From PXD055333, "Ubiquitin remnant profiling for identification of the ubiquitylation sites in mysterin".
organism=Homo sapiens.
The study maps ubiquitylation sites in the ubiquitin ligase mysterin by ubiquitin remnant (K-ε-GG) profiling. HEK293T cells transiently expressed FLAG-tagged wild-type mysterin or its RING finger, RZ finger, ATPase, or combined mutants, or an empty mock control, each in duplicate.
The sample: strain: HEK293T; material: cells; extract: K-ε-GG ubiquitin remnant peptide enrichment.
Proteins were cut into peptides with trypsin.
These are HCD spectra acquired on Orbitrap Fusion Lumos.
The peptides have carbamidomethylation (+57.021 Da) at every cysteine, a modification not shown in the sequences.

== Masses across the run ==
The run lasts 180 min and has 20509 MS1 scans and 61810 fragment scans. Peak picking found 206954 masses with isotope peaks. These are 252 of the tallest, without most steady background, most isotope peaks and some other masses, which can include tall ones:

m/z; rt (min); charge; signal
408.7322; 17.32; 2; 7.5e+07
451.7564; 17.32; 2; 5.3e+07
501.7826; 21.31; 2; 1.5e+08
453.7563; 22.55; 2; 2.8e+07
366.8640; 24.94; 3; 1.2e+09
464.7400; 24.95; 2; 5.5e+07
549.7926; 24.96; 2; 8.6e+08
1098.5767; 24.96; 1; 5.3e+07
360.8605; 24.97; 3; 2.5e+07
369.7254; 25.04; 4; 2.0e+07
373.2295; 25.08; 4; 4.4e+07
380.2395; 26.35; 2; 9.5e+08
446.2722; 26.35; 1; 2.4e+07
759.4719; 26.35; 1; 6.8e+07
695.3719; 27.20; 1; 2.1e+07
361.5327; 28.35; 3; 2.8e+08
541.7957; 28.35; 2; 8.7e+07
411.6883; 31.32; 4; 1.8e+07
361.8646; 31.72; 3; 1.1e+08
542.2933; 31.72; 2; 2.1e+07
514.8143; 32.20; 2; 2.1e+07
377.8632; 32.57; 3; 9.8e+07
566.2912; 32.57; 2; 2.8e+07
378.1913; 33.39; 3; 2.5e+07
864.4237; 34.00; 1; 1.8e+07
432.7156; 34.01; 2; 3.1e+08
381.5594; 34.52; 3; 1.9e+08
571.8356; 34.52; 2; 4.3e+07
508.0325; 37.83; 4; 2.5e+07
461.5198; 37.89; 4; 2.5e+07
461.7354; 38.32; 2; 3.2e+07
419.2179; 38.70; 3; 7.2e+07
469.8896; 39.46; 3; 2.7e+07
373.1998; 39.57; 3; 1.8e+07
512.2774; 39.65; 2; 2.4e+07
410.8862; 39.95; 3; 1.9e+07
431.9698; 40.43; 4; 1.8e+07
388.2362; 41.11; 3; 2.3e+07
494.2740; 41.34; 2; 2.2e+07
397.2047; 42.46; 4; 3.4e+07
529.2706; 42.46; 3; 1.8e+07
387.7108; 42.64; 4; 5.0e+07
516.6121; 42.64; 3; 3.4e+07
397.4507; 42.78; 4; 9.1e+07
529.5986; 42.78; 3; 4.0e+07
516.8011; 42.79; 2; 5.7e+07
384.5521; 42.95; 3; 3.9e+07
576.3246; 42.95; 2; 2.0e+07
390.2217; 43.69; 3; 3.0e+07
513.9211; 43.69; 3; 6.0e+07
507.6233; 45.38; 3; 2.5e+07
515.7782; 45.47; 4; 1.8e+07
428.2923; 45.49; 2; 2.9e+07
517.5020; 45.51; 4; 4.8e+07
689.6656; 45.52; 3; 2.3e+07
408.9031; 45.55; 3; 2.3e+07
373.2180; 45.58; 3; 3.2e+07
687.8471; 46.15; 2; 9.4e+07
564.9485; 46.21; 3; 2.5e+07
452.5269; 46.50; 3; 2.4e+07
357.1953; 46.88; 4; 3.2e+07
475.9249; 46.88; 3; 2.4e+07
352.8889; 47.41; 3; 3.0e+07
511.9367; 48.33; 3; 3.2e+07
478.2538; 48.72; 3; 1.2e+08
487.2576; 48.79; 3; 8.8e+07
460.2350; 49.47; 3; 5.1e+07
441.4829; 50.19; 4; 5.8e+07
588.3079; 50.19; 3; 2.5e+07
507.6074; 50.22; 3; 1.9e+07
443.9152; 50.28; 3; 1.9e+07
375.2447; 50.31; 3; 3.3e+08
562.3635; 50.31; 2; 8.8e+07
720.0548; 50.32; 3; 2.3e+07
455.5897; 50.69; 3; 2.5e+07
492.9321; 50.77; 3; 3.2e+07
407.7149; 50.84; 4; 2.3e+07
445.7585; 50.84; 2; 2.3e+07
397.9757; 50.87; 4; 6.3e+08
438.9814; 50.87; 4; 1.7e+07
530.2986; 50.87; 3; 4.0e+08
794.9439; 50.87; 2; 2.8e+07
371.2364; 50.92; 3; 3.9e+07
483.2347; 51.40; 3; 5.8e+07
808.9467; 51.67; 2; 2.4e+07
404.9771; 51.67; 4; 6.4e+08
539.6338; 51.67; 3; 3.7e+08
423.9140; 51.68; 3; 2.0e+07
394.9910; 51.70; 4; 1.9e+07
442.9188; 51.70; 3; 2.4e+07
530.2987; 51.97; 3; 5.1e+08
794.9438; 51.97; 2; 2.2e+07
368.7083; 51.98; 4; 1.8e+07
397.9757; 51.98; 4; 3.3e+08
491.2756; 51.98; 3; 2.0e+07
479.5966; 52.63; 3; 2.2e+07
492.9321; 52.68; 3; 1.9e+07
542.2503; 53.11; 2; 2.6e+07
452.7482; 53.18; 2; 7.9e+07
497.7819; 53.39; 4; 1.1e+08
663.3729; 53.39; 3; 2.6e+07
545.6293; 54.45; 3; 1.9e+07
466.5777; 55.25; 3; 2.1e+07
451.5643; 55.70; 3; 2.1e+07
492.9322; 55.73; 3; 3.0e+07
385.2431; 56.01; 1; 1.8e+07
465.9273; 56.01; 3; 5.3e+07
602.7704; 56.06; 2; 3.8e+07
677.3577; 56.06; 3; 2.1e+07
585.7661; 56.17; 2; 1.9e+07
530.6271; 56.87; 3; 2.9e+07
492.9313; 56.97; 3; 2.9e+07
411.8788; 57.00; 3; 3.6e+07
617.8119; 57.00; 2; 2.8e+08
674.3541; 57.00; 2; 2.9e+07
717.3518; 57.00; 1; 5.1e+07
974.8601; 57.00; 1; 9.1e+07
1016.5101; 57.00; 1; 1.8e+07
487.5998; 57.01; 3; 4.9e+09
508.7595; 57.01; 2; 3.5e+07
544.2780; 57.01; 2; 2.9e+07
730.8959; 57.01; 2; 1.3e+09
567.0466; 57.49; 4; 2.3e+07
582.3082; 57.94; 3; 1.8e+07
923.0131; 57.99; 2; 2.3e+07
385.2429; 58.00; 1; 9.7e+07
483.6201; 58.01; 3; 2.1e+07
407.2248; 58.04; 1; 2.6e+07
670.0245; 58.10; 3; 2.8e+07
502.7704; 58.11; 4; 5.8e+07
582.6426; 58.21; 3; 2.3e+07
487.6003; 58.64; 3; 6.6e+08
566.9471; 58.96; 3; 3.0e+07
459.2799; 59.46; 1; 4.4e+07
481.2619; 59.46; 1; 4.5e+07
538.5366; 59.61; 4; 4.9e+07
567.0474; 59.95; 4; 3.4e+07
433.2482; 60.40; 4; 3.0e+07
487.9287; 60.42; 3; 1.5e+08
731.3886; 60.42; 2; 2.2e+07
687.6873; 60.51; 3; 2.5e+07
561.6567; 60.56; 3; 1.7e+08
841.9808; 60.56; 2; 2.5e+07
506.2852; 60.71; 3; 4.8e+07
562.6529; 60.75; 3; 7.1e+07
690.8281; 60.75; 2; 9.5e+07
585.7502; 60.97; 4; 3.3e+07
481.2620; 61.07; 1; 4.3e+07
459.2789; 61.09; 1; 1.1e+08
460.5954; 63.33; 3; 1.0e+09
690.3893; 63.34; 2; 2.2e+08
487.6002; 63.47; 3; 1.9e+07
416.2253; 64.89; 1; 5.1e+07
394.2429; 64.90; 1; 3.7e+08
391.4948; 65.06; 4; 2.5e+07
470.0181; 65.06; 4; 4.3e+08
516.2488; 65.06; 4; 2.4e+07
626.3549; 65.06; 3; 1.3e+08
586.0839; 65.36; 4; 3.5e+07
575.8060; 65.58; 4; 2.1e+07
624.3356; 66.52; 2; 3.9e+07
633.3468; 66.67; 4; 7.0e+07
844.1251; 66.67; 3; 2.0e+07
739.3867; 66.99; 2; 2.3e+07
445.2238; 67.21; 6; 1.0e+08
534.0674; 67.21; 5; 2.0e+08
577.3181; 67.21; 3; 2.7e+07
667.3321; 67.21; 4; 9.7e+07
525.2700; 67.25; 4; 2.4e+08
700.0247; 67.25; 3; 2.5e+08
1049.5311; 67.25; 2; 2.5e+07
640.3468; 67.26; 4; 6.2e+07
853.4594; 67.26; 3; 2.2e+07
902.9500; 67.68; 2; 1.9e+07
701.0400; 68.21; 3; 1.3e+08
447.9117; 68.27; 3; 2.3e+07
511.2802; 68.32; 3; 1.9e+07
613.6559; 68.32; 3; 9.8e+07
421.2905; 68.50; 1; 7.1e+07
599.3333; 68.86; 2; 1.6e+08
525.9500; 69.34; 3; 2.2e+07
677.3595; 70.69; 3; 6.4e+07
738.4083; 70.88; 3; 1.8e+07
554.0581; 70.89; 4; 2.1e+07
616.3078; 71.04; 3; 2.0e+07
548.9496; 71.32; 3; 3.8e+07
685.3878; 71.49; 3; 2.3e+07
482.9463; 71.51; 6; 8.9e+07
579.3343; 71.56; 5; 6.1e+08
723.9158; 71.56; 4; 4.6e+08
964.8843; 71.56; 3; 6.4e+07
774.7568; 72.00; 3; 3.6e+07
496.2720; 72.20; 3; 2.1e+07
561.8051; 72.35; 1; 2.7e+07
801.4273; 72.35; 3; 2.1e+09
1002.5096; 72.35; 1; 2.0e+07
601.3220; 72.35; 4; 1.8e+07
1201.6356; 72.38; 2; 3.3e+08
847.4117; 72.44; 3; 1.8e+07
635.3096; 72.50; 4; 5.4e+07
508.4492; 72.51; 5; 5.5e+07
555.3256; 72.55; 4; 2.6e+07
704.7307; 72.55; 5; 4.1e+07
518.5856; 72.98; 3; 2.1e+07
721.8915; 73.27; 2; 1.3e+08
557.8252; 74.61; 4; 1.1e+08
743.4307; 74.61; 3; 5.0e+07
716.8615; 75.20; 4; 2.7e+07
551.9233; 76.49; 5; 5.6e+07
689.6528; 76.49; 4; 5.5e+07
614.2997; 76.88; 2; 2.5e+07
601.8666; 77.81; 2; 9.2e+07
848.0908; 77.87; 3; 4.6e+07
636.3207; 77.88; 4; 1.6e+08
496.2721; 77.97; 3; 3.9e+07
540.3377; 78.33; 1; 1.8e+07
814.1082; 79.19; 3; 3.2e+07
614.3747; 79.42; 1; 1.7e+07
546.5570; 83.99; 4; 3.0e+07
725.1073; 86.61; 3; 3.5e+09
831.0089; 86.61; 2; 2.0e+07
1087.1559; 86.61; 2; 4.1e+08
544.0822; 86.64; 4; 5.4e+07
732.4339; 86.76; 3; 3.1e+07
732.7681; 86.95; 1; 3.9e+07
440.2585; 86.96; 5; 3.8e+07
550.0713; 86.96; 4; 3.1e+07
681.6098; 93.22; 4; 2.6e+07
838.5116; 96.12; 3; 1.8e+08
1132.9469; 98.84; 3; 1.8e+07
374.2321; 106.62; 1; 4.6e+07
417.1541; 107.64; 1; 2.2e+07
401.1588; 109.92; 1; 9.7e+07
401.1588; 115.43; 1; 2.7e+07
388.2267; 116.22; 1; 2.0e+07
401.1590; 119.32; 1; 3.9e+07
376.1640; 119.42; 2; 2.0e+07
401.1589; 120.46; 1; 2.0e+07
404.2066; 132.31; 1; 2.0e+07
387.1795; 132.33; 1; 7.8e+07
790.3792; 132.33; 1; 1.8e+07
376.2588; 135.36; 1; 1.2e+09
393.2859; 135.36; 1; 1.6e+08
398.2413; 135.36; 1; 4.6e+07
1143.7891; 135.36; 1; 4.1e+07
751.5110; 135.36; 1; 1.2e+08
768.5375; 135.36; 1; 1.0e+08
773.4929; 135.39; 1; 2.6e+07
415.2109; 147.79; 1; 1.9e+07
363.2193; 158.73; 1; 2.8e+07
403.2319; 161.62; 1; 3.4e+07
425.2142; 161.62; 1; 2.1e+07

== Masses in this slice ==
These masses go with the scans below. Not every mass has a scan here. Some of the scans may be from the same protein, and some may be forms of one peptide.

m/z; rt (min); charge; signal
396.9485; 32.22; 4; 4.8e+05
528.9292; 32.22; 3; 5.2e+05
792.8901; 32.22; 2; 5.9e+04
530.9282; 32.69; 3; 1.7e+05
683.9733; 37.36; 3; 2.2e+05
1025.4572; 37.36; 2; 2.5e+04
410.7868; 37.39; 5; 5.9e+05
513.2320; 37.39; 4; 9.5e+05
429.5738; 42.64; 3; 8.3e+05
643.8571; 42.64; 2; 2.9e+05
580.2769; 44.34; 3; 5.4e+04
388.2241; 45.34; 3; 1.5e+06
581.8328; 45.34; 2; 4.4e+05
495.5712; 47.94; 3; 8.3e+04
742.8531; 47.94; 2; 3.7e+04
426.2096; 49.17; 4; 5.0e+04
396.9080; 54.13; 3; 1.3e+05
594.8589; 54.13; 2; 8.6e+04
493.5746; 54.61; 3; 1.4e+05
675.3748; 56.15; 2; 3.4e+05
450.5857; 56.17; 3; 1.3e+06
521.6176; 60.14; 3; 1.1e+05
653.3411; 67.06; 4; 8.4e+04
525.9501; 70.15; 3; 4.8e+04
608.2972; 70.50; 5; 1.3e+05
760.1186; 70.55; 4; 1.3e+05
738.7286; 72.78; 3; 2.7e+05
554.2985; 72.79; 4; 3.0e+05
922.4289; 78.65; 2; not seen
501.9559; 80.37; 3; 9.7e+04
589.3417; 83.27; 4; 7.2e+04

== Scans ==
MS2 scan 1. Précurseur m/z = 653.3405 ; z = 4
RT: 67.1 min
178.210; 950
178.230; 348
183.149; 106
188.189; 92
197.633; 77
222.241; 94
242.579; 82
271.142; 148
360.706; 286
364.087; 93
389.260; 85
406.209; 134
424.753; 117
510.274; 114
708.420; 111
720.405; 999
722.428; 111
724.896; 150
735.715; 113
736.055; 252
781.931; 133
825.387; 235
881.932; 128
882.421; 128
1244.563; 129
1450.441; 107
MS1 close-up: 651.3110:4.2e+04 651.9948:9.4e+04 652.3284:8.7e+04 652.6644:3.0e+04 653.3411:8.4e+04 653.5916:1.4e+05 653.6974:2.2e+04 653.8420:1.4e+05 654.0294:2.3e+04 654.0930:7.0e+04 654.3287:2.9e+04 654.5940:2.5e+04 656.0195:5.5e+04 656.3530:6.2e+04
Peak identities: 720.41 is y6; 360.71 is y6++; 424.75 is y7++ +K; 735.72 is y19+++; 406.21 is b2 +YK[GG]; 825.39 is b13++; 881.93 is b14++ +I; 736.06 is y19+++ isotope
First choice: YK[GG]DGTELELKENDIKPLTSFR 0.85
Protein: Delta(14)-sterol reductase LBR (LBR, Q14739)

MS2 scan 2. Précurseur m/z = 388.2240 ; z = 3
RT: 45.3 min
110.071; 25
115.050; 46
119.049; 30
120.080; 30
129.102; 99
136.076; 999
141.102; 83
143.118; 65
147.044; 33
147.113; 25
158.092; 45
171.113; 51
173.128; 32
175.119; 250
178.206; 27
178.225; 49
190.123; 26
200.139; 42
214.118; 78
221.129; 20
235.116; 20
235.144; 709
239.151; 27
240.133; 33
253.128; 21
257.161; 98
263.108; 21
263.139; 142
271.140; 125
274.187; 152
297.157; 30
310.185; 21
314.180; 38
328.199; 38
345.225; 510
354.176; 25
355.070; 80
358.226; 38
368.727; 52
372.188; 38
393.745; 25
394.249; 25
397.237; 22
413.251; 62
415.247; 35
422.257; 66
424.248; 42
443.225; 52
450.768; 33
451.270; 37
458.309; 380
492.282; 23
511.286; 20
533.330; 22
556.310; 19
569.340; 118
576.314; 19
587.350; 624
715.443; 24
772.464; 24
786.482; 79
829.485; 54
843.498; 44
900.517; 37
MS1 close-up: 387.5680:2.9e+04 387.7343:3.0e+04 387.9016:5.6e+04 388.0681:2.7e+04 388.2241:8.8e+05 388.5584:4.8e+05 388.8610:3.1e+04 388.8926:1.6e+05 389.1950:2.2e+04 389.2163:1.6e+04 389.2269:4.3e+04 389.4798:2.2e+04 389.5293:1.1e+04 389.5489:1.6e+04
Peak identities: 175.12 is y1 +R; 274.19 is y2 +V; 345.23 is y3 +A; 458.31 is y4 +L; 587.35 is y5 +E; 829.49 is y6 +K[GG]; 415.25 is y6++; 900.52 is y7 +A; 450.77 is y7++; 263.14 is b2 +YV; 576.31 is b4 +AK[GG]; 158.09 is y1-NH3; 257.16 is y2-NH3; 328.20 is y3-NH3; 569.34 is y5-H2O; 235.14 is a2; 143.12 is int. VA-CO; 171.11 is int. VA; 314.18 is int. AK[GG]; 354.18 is int. K[GG]E-H2O; 372.19 is int. K[GG]E; 413.25 is int. VAK[GG]; 443.23 is int. AK[GG]E; 556.31 is int. AK[GG]EL; 136.08 is immonium Y; 451.27 is y7++ isotope
First choice: YVAK[GG]ELAVR 0.99
Protein: Delta(14)-sterol reductase LBR (LBR, Q14739)

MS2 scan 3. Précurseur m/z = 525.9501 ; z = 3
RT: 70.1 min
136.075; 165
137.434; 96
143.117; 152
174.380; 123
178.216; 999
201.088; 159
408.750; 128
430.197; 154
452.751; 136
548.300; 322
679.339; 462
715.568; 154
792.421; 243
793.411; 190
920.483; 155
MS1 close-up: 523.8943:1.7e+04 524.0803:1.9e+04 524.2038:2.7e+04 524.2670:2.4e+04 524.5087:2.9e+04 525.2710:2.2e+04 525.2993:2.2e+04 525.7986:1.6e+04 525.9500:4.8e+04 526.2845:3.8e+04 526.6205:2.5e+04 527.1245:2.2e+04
Peak identities: 548.30 is y3 +K[GG]MR; 679.34 is y4 +M; 792.42 is y5 +I; 920.48 is y6 +Q; 430.20 is b4
First choice: TQEAIIQIMK[GG]MR 0.90
Protein: Cullin-5 (CUL5, Q93034)

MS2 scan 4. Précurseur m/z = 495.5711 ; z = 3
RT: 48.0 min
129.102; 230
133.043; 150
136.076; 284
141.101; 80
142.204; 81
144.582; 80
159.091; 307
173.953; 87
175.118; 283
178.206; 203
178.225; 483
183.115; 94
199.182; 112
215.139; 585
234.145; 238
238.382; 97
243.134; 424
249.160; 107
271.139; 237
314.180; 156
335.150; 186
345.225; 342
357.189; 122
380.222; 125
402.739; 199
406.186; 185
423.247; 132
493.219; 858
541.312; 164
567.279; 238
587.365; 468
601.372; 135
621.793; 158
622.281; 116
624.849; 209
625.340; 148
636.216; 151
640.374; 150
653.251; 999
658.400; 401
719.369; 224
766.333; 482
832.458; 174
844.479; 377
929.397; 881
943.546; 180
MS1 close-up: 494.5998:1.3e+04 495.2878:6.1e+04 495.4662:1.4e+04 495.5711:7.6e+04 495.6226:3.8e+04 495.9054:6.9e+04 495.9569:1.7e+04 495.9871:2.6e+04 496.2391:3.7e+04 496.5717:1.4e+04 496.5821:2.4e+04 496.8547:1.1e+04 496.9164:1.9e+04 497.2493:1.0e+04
Peak identities: 175.12 is y1 +R; 335.15 is y2 +C; 406.19 is y3 +A; 493.22 is y4 +S; 653.25 is y5 +C; 766.33 is y6 +L; 929.40 is y7 +Y; 621.79 is y9++ +AK[GG]; 243.13 is b2 +LE; 719.37 is b5 +AK[GG]Y; 832.46 is b6 +L; 636.22 is y5-NH3; 215.14 is a2; 314.18 is int. AK[GG]; 133.04 is immonium C(cam); 136.08 is immonium Y
First choice: LEAK[GG]YLCSACR 0.99
Protein: TNF receptor-associated factor 2 (TRAF2, Q12933)

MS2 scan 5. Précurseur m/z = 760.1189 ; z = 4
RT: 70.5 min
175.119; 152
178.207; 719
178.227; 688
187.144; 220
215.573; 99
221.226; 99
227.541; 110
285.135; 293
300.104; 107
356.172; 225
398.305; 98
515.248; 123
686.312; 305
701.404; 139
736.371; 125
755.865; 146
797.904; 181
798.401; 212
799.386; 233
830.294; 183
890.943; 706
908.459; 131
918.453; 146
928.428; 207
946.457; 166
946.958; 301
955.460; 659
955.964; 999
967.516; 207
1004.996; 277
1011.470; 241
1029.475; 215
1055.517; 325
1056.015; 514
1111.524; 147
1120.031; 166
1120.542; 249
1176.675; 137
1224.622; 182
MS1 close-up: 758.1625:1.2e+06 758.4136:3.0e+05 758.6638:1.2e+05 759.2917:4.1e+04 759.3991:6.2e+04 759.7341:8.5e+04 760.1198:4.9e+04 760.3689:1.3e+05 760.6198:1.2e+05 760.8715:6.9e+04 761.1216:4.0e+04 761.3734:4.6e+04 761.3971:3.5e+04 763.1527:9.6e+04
Peak identities: 175.12 is y1 +R; 701.40 is y5; 967.52 is y7 +HE; 1224.62 is y9 +QE; 797.90 is y11++ +K[GG]Q; 890.94 is y13++ +GE; 955.46 is y14++ +E; 1005.00 is y15++ +V; 1055.52 is y16++ +T; 1120.03 is y17++ +E; 918.45 is y22+++; 285.14 is b2 +FH; 356.17 is b3 +A; 686.31 is b6 +IGC; 799.39 is b7 +L; 928.43 is b8 +E; 1029.48 is b9 +T; 515.25 is b9++; 946.46 is y14-H2O++; 946.96 is y14-NH3++; 1111.52 is y17-NH3++; 1011.47 is b9-H2O; 755.87 is p-NH3++++; 798.40 is y11++ isotope; 955.96 is y14++ isotope; 1056.02 is y16++ isotope; 1120.54 is y17++ isotope
First choice: FHAIGCLETVEGEK[GG]QQEHEVQWLR 0.99
Protein: TNF receptor-associated factor 2 (TRAF2, Q12933)

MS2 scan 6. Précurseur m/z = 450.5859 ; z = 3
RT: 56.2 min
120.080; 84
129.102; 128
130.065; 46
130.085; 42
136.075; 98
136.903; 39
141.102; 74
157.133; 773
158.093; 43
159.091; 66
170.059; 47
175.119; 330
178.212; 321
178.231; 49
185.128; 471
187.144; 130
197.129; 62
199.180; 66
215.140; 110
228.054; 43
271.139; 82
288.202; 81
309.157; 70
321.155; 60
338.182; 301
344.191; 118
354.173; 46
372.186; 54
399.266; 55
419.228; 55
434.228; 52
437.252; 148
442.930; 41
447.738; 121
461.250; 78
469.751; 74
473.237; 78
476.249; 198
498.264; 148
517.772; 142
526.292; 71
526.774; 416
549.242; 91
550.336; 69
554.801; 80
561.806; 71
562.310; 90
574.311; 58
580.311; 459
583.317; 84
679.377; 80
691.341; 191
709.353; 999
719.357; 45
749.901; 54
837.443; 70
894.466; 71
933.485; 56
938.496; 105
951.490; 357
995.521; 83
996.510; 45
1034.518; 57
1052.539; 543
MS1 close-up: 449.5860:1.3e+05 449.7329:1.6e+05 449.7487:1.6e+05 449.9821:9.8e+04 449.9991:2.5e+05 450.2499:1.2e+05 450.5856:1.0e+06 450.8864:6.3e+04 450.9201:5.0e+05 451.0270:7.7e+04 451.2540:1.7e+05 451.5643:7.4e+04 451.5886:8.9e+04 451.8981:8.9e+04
Peak identities: 175.12 is y1 +R; 338.18 is y2 +Y; 580.31 is y4 +EL; 709.35 is y5 +E; 951.49 is y6 +K[GG]; 476.25 is y6++; 1052.54 is y7 +T; 526.77 is y7++; 583.32 is y8++ +I; 185.13 is b2 +LA; 158.09 is y1-NH3; 321.16 is y2-NH3; 691.34 is y5-H2O; 933.49 is y6-H2O; 1034.52 is y7-H2O; 517.77 is y7-H2O++; 574.31 is y8-H2O++; 157.13 is a2; 187.14 is int. IT-CO; 197.13 is int. IT-H2O; 215.14 is int. IT; 344.19 is int. TK[GG]; 372.19 is int. K[GG]E; 473.24 is int. TK[GG]E; 136.08 is immonium Y
First choice: LAITK[GG]EELYR 0.99
Protein: ADP-ribosylation factor-like protein 5B (ARL5B, Q96KC2)

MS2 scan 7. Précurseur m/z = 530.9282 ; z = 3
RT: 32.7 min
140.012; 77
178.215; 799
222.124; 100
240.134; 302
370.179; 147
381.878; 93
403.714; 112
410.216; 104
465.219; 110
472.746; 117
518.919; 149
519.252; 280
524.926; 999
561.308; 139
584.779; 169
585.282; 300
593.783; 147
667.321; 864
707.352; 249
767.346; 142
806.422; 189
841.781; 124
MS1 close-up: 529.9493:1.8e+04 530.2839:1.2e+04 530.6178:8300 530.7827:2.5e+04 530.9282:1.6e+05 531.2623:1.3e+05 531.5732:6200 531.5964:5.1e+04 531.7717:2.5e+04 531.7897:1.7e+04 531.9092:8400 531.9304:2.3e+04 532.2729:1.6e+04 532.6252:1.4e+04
Peak identities: 707.35 is y5; 806.42 is y6 +V; 403.71 is y6++; 593.78 is y9++ +QDH; 667.32 is y10++ +F; 584.78 is y9-H2O++; 240.13 is b2-H2O; 767.35 is b6-H2O; 524.93 is p-H2O+++
First choice: EKFQDHVK[GG]TCGK 0.80; else EKFQDHVKTCGK[GG] 0.10
Too few site-determining ions to place the modification firmly.
Protein: TNF receptor-associated factor 2 (TRAF2, Q12933)

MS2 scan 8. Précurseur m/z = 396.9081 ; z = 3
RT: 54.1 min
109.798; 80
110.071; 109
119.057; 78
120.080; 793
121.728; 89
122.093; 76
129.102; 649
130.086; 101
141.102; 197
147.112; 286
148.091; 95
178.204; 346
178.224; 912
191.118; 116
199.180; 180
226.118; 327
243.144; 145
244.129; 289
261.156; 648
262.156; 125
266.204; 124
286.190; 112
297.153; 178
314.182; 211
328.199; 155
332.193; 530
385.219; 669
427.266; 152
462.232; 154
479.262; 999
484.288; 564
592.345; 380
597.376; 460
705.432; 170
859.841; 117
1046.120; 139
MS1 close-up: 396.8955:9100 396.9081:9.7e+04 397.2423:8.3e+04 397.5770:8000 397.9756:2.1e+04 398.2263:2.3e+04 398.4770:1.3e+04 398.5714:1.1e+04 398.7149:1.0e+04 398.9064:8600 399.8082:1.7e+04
Peak identities: 147.11 is y1 +K; 261.16 is y2 +N; 332.19 is y3 +A; 479.26 is y4 +F; 592.35 is y5 +I; 705.43 is y6 +L; 314.18 is b2 +K[GG]A; 385.22 is b3 +A; 484.29 is b4 +V; 597.38 is b5 +L; 129.10 is y1-H2O; 130.09 is y1-NH3; 243.14 is y2-H2O; 244.13 is y2-NH3; 462.23 is y4-NH3; 297.15 is b2-NH3; 286.19 is a2; 120.08 is immonium F
First choice: K[GG]AAVLIFANK 0.99
Protein: ADP-ribosylation factor-like protein 5B (ARL5B, Q96KC2)

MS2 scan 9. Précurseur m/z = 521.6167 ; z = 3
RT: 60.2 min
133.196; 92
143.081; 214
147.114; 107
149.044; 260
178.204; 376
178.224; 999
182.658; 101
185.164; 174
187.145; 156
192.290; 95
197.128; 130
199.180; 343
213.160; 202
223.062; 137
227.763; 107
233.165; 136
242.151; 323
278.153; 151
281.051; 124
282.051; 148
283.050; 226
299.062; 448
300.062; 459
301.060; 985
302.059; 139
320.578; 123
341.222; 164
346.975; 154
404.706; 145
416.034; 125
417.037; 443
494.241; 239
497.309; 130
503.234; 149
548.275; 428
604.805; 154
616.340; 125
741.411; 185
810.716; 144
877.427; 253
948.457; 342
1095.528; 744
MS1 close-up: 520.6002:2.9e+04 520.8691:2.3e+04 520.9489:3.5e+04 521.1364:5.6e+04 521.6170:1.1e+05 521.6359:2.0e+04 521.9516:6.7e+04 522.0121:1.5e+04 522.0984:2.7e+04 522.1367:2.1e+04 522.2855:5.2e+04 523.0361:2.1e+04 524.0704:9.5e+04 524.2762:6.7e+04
Peak identities: 147.11 is y1 +K; 278.15 is y2 +M; 877.43 is y6; 948.46 is y7 +A; 1095.53 is y8 +F; 548.28 is y8++; 604.81 is y9++ +I; 143.08 is b2 +AA; 242.15 is b3 +V; 503.23 is y4-H2O
First choice: AAVLIFANK[GG]QDMK 0.98
Protein: ADP-ribosylation factor-like protein 5B (ARL5B, Q96KC2)

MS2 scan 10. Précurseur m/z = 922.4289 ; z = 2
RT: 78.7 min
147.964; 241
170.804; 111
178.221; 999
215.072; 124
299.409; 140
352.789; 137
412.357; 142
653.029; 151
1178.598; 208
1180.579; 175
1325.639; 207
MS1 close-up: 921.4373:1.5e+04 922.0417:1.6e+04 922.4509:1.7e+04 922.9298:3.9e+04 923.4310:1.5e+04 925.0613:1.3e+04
Peak identities: 1178.60 is y9; 1325.64 is y10 +F
First choice: AMMNAFK[GG]EITTMADR 0.60
Protein: Transcription initiation factor IIB (GTF2B, Q00403), if the peptide is right

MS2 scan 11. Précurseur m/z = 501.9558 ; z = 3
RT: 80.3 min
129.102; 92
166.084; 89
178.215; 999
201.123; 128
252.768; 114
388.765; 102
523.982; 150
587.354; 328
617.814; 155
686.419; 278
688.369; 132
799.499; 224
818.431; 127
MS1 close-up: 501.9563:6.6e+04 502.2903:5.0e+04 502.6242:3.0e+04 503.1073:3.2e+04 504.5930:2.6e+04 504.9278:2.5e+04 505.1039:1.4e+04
Peak identities: 587.35 is y5; 686.42 is y6 +V; 799.50 is y7 +L; 818.43 is b6; 129.10 is y1-H2O; 201.12 is a2
First choice: IDFSK[GG]LVNLNVK 0.90
Protein: Polypyrimidine tract-binding protein 2 (PTBP2, Q9UKA9)

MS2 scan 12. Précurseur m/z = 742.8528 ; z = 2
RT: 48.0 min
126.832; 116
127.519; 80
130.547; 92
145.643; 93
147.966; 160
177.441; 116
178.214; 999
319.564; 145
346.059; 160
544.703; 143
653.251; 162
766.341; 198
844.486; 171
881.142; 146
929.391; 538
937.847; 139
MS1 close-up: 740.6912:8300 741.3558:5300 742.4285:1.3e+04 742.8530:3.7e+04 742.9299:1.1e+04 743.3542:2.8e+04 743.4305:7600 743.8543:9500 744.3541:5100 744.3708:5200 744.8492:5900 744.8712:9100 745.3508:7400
The same neutral mass as scan 4, in a different charge state and at about the same time. Shared peaks include scan 4's y5, y6 and y7.
Peak identities: 653.25 is y5; 766.34 is y6 +L; 929.39 is y7 +Y
First choice: LEAK[GG]YLCSACR 0.90
Protein: TNF receptor-associated factor 2 (TRAF2, Q12933)

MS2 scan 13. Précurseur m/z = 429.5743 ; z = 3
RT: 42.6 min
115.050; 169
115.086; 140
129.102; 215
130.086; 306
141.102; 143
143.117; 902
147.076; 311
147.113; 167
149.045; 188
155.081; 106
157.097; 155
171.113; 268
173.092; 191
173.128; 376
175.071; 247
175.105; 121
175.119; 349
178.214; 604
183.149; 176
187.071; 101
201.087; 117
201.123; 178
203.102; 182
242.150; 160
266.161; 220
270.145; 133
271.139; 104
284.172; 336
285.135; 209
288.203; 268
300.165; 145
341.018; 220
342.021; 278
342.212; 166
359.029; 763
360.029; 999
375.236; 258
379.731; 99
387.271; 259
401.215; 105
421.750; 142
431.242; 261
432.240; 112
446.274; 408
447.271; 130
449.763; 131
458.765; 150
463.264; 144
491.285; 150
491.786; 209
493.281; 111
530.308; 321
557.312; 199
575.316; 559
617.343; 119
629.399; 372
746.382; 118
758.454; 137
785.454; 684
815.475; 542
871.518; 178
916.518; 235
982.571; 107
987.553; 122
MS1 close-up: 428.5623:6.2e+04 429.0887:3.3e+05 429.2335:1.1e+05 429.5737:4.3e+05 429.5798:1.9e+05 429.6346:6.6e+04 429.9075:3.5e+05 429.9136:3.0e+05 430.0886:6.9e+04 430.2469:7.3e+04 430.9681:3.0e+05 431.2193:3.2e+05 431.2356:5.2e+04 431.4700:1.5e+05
Peak identities: 175.12 is y1 +R; 288.20 is y2 +L; 387.27 is y3 +V; 629.40 is y4 +K[GG]; 758.45 is y5 +E; 379.73 is y5++; 815.48 is y6 +G; 916.52 is y7 +T; 458.77 is y7++; 987.55 is y8 +A; 171.11 is b2 +AV; 449.76 is y7-H2O++; 143.12 is a2
First choice: AVEATGEK[GG]VLR 0.99
Protein: Protein UXT (UXT, Q9UBK9)

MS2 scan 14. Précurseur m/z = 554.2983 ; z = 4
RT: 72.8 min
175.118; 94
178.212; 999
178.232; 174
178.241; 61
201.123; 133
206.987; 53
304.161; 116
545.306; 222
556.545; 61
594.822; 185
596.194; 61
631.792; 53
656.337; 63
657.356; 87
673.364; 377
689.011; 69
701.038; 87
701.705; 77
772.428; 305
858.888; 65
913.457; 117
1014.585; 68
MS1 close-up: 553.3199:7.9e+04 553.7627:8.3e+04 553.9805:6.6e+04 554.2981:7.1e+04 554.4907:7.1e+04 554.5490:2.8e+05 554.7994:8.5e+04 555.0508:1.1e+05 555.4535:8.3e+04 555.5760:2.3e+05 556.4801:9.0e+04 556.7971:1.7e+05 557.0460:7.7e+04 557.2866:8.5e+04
Peak identities: 175.12 is y1 +R; 304.16 is y2 +E; 545.31 is y4 +QL; 673.36 is y5 +Q; 772.43 is y6 +V; 1014.59 is y7 +K[GG]; 594.82 is y9++ +SS; 701.04 is y17+++; 913.46 is b8; 656.34 is y5-NH3; 201.12 is a2
First choice: LDQDKIEALSSK[GG]VQQLER 0.98
Protein: TNF receptor-associated factor 2 (TRAF2, Q12933)

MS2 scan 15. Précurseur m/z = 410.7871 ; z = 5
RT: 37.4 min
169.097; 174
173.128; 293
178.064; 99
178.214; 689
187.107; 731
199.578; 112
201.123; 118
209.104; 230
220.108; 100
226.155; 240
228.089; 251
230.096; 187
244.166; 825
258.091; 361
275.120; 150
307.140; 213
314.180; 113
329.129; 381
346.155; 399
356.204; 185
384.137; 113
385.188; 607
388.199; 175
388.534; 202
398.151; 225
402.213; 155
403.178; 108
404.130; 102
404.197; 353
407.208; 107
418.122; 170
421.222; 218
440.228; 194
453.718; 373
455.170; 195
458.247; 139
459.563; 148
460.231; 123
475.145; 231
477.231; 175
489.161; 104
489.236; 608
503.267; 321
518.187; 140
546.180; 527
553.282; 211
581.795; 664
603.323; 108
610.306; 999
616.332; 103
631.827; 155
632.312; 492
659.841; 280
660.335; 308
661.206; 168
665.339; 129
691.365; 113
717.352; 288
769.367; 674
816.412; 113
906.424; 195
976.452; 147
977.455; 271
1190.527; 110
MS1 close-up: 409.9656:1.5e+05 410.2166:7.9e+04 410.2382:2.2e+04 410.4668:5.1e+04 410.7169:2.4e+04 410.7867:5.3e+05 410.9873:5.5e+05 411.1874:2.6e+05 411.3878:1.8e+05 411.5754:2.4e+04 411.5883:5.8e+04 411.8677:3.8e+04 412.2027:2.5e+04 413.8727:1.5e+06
Peak identities: 244.17 is y2 +PK; 404.20 is y3 +C; 503.27 is y4 +V; 632.31 is y5 +E; 769.37 is y6 +H; 385.19 is y6++; 906.42 is y7 +H; 453.72 is y7++; 977.46 is y8 +A; 489.24 is y8++; 610.31 is y9++ +K[GG]; 407.21 is y9+++; 659.84 is y10++ +V; 440.23 is y10+++; 717.35 is y11++ +D; 169.10 is b2 +AP; 329.13 is b3 +C; 489.16 is b4 +C; 546.18 is b5 +G; 226.16 is y2-H2O; 518.19 is a5; 209.10 is int. AH; 230.10 is int. PC-CO; 258.09 is int. PC; 418.12 is int. PCC; 475.15 is int. PCCG; 661.21 is int. PCCGAD
First choice: APCCGADVK[GG]AHHEVCPK 0.99
Protein: TNF receptor-associated factor 2 (TRAF2, Q12933)

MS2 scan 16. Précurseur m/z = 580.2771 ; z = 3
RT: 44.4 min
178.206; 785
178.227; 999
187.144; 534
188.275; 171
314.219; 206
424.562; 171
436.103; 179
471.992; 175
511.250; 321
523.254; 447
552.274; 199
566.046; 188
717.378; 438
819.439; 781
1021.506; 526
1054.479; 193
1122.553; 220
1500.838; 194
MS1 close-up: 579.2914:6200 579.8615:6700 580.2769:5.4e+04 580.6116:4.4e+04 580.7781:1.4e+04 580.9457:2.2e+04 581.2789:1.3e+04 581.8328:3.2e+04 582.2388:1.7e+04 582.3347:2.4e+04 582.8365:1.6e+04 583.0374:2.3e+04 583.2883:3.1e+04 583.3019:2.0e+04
Peak identities: 1021.51 is y8; 511.25 is y8++; 1122.55 is y9 +T; 187.14 is a2
First choice: TLDTGETPSETK[GG]MSK 0.45; else TLDTGETPSETKMSK[GG] 0.15
Too few site-determining ions to place the modification firmly.
Protein: CCR4-NOT transcription complex subunit 11 (CNOT11, Q9UKZ1), if the peptide is right

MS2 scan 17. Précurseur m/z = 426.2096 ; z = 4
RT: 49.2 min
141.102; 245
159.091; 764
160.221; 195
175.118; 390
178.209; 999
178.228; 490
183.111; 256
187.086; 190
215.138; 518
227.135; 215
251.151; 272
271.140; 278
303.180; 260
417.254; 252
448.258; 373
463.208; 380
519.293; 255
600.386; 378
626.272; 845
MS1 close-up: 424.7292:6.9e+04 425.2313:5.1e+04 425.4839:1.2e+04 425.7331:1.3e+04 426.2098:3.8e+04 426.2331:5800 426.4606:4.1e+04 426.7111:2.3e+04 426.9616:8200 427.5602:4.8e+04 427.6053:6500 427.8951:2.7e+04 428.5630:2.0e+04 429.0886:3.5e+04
Peak identities: 175.12 is y1 +R; 303.18 is y2 +Q; 463.21 is y3 +C; 626.27 is y4 +Y; 448.26 is b4; 519.29 is b5 +A; 159.09 is immonium W
First choice: KYGVAWEK[GG]YCQR 0.98
Protein: Delta(14)-sterol reductase LBR (LBR, Q14739)

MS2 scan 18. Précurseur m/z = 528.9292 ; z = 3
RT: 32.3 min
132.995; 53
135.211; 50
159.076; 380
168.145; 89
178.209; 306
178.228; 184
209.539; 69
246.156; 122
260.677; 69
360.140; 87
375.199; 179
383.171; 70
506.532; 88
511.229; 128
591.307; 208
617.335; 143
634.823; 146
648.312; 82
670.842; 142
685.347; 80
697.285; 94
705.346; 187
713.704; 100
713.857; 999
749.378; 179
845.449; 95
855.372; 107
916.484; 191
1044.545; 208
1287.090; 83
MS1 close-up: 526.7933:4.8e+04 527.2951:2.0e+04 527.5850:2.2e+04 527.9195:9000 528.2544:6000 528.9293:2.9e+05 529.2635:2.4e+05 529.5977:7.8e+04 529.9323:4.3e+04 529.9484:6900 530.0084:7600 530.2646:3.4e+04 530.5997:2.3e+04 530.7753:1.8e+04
Peak identities: 246.16 is y2 +AR; 375.20 is y3 +E; 617.34 is y4 +K[GG]; 845.45 is y6 +DI; 916.48 is y7 +A; 1044.55 is y8 +Q; 591.31 is y9++ +H; 634.82 is y10++ +S; 713.86 is y12++ +SA; 749.38 is y13++ +A; 159.08 is b2 +SA; 705.35 is y12-NH3++; 383.17 is int. SASH
First choice: SASASHQADIK[GG]EAR 0.99
Protein: Delta(14)-sterol reductase LBR (LBR, Q14739)

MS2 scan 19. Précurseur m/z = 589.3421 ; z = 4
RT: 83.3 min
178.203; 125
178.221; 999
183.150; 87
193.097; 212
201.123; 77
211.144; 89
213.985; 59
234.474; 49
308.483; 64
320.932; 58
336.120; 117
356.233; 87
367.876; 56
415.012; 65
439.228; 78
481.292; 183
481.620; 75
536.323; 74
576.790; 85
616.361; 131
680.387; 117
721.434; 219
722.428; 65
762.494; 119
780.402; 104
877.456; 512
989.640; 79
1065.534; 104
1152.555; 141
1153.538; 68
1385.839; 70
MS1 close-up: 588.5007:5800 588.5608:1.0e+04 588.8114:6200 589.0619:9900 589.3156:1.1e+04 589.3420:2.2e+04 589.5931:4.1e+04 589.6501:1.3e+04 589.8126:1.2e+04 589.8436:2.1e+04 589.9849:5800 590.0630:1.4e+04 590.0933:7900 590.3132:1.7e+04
Peak identities: 780.40 is y7; 877.46 is y8 +P; 439.23 is y8++; 616.36 is y11++ +ILK; 721.43 is y13++ +PL; 481.29 is y13+++; 201.12 is a2
First choice: EVEVK[GG]LTPLILKPFGNSISR 0.60
Protein: Delta(14)-sterol reductase LBR (LBR, Q14739), if the peptide is right

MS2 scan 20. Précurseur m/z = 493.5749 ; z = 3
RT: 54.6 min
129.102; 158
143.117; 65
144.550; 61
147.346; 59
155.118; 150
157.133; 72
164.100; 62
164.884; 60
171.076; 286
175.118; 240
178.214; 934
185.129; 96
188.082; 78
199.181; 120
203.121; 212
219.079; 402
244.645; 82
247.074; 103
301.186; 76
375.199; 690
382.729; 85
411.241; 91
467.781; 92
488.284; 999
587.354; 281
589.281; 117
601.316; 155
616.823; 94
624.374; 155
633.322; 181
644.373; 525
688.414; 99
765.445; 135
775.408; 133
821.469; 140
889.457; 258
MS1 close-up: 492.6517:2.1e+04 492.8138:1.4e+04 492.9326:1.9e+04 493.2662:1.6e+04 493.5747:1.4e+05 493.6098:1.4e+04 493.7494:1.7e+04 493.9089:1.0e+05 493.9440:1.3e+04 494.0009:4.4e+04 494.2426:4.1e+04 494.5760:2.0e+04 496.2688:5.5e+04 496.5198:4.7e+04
Peak identities: 175.12 is y1 +R; 375.20 is y3 +AE; 488.28 is y4 +I; 244.65 is y4++; 587.35 is y5 +V; 644.37 is y6 +G; 775.41 is y7 +M; 889.46 is y8 +N; 616.82 is y10++ +TK[GG]; 247.07 is b2 +DM; 219.08 is a2; 157.13 is int. IA-CO; 185.13 is int. IA
First choice: DMTK[GG]NMGVIAER 0.99
Protein: Anoctamin-6 (ANO6, Q4KMQ2)

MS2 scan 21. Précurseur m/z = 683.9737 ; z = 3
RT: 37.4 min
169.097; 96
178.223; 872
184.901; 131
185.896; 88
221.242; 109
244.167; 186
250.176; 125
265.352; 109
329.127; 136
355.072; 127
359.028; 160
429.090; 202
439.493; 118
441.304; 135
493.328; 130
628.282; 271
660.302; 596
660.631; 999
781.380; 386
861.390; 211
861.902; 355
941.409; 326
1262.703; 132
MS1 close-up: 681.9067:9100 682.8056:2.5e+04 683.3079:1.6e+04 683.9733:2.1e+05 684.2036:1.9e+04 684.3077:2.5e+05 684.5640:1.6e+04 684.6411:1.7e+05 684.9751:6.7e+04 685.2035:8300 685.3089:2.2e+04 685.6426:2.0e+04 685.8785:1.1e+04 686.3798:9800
Same neutral mass as scan 15, at another charge and at about the same time. The peaks in common include scan 15's b2, b3 and y2.
Peak identities: 244.17 is y2 +PK; 781.38 is y13++; 861.39 is y14++ +C; 941.41 is y15++ +C; 169.10 is b2 +AP; 329.13 is b3 +C
First choice: APCCGADVK[GG]AHHEVCPK 0.85
Protein: TNF receptor-associated factor 2 (TRAF2, Q12933)

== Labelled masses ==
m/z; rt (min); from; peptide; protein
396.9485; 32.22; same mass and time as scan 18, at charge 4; SASASHQADIK[GG]EAR; LBR
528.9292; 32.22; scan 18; SASASHQADIK[GG]EAR; LBR
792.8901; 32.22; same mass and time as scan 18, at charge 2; SASASHQADIK[GG]EAR; LBR
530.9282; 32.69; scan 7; EKFQDHVK[GG]TCGK (site uncertain); TRAF2
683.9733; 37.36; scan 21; APCCGADVK[GG]AHHEVCPK; TRAF2
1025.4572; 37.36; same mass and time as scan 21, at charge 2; APCCGADVK[GG]AHHEVCPK; TRAF2
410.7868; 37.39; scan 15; APCCGADVK[GG]AHHEVCPK; TRAF2
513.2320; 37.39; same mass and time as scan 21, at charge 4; APCCGADVK[GG]AHHEVCPK; TRAF2
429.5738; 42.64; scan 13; AVEATGEK[GG]VLR; UXT
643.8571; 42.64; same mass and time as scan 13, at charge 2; AVEATGEK[GG]VLR; UXT
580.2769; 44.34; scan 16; TLDTGETPSETK[GG]MSK (only a guess); CNOT11, if the peptide is right
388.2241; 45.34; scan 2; YVAK[GG]ELAVR; LBR
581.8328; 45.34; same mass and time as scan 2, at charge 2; YVAK[GG]ELAVR; LBR
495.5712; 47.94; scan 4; LEAK[GG]YLCSACR; TRAF2
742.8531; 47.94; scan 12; LEAK[GG]YLCSACR; TRAF2
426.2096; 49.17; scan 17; KYGVAWEK[GG]YCQR; LBR
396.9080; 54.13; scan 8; K[GG]AAVLIFANK; ARL5B
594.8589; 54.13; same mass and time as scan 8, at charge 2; K[GG]AAVLIFANK; ARL5B
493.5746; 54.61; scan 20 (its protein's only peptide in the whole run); DMTK[GG]NMGVIAER; ANO6 (rests on one peptide)
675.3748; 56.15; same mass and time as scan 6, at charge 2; LAITK[GG]EELYR; ARL5B
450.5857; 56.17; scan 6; LAITK[GG]EELYR; ARL5B
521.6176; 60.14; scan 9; AAVLIFANK[GG]QDMK; ARL5B
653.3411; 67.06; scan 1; YK[GG]DGTELELKENDIKPLTSFR; LBR
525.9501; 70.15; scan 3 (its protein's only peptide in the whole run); TQEAIIQIMK[GG]MR; CUL5 (rests on one peptide)
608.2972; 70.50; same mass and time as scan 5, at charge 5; FHAIGCLETVEGEK[GG]QQEHEVQWLR; TRAF2
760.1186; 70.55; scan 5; FHAIGCLETVEGEK[GG]QQEHEVQWLR; TRAF2
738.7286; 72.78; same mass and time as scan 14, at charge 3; LDQDKIEALSSK[GG]VQQLER; TRAF2
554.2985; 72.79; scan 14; LDQDKIEALSSK[GG]VQQLER; TRAF2
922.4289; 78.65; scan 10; AMMNAFK[GG]EITTMADR (uncertain); GTF2B, if the peptide is right
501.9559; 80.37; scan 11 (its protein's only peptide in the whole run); IDFSK[GG]LVNLNVK; PTBP2 (rests on one peptide)
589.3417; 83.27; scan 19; EVEVK[GG]LTPLILKPFGNSISR (uncertain); LBR, if the peptide is right

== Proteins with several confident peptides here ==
- Scans 1, 2, 17 and 18: 4 peptides of Delta(14)-sterol reductase LBR (LBR, Q14739). These scans cover residues 41-61, 97-110, 187-195 and 594-605 of its 615 residues. Scan 19 may belong here too.
- Scans 4, 5, 7, 12, 14, 15 and 21: 5 peptides of TNF receptor-associated factor 2 (TRAF2, Q12933). These scans cover residues 28-38, 168-184, 200-211, 218-241 and 309-326 of its 501 residues.
- Scans 6, 8 and 9: 3 peptides of ADP-ribosylation factor-like protein 5B (ARL5B, Q96KC2). These scans cover residues 99-108 and 117-130 of its 179 residues.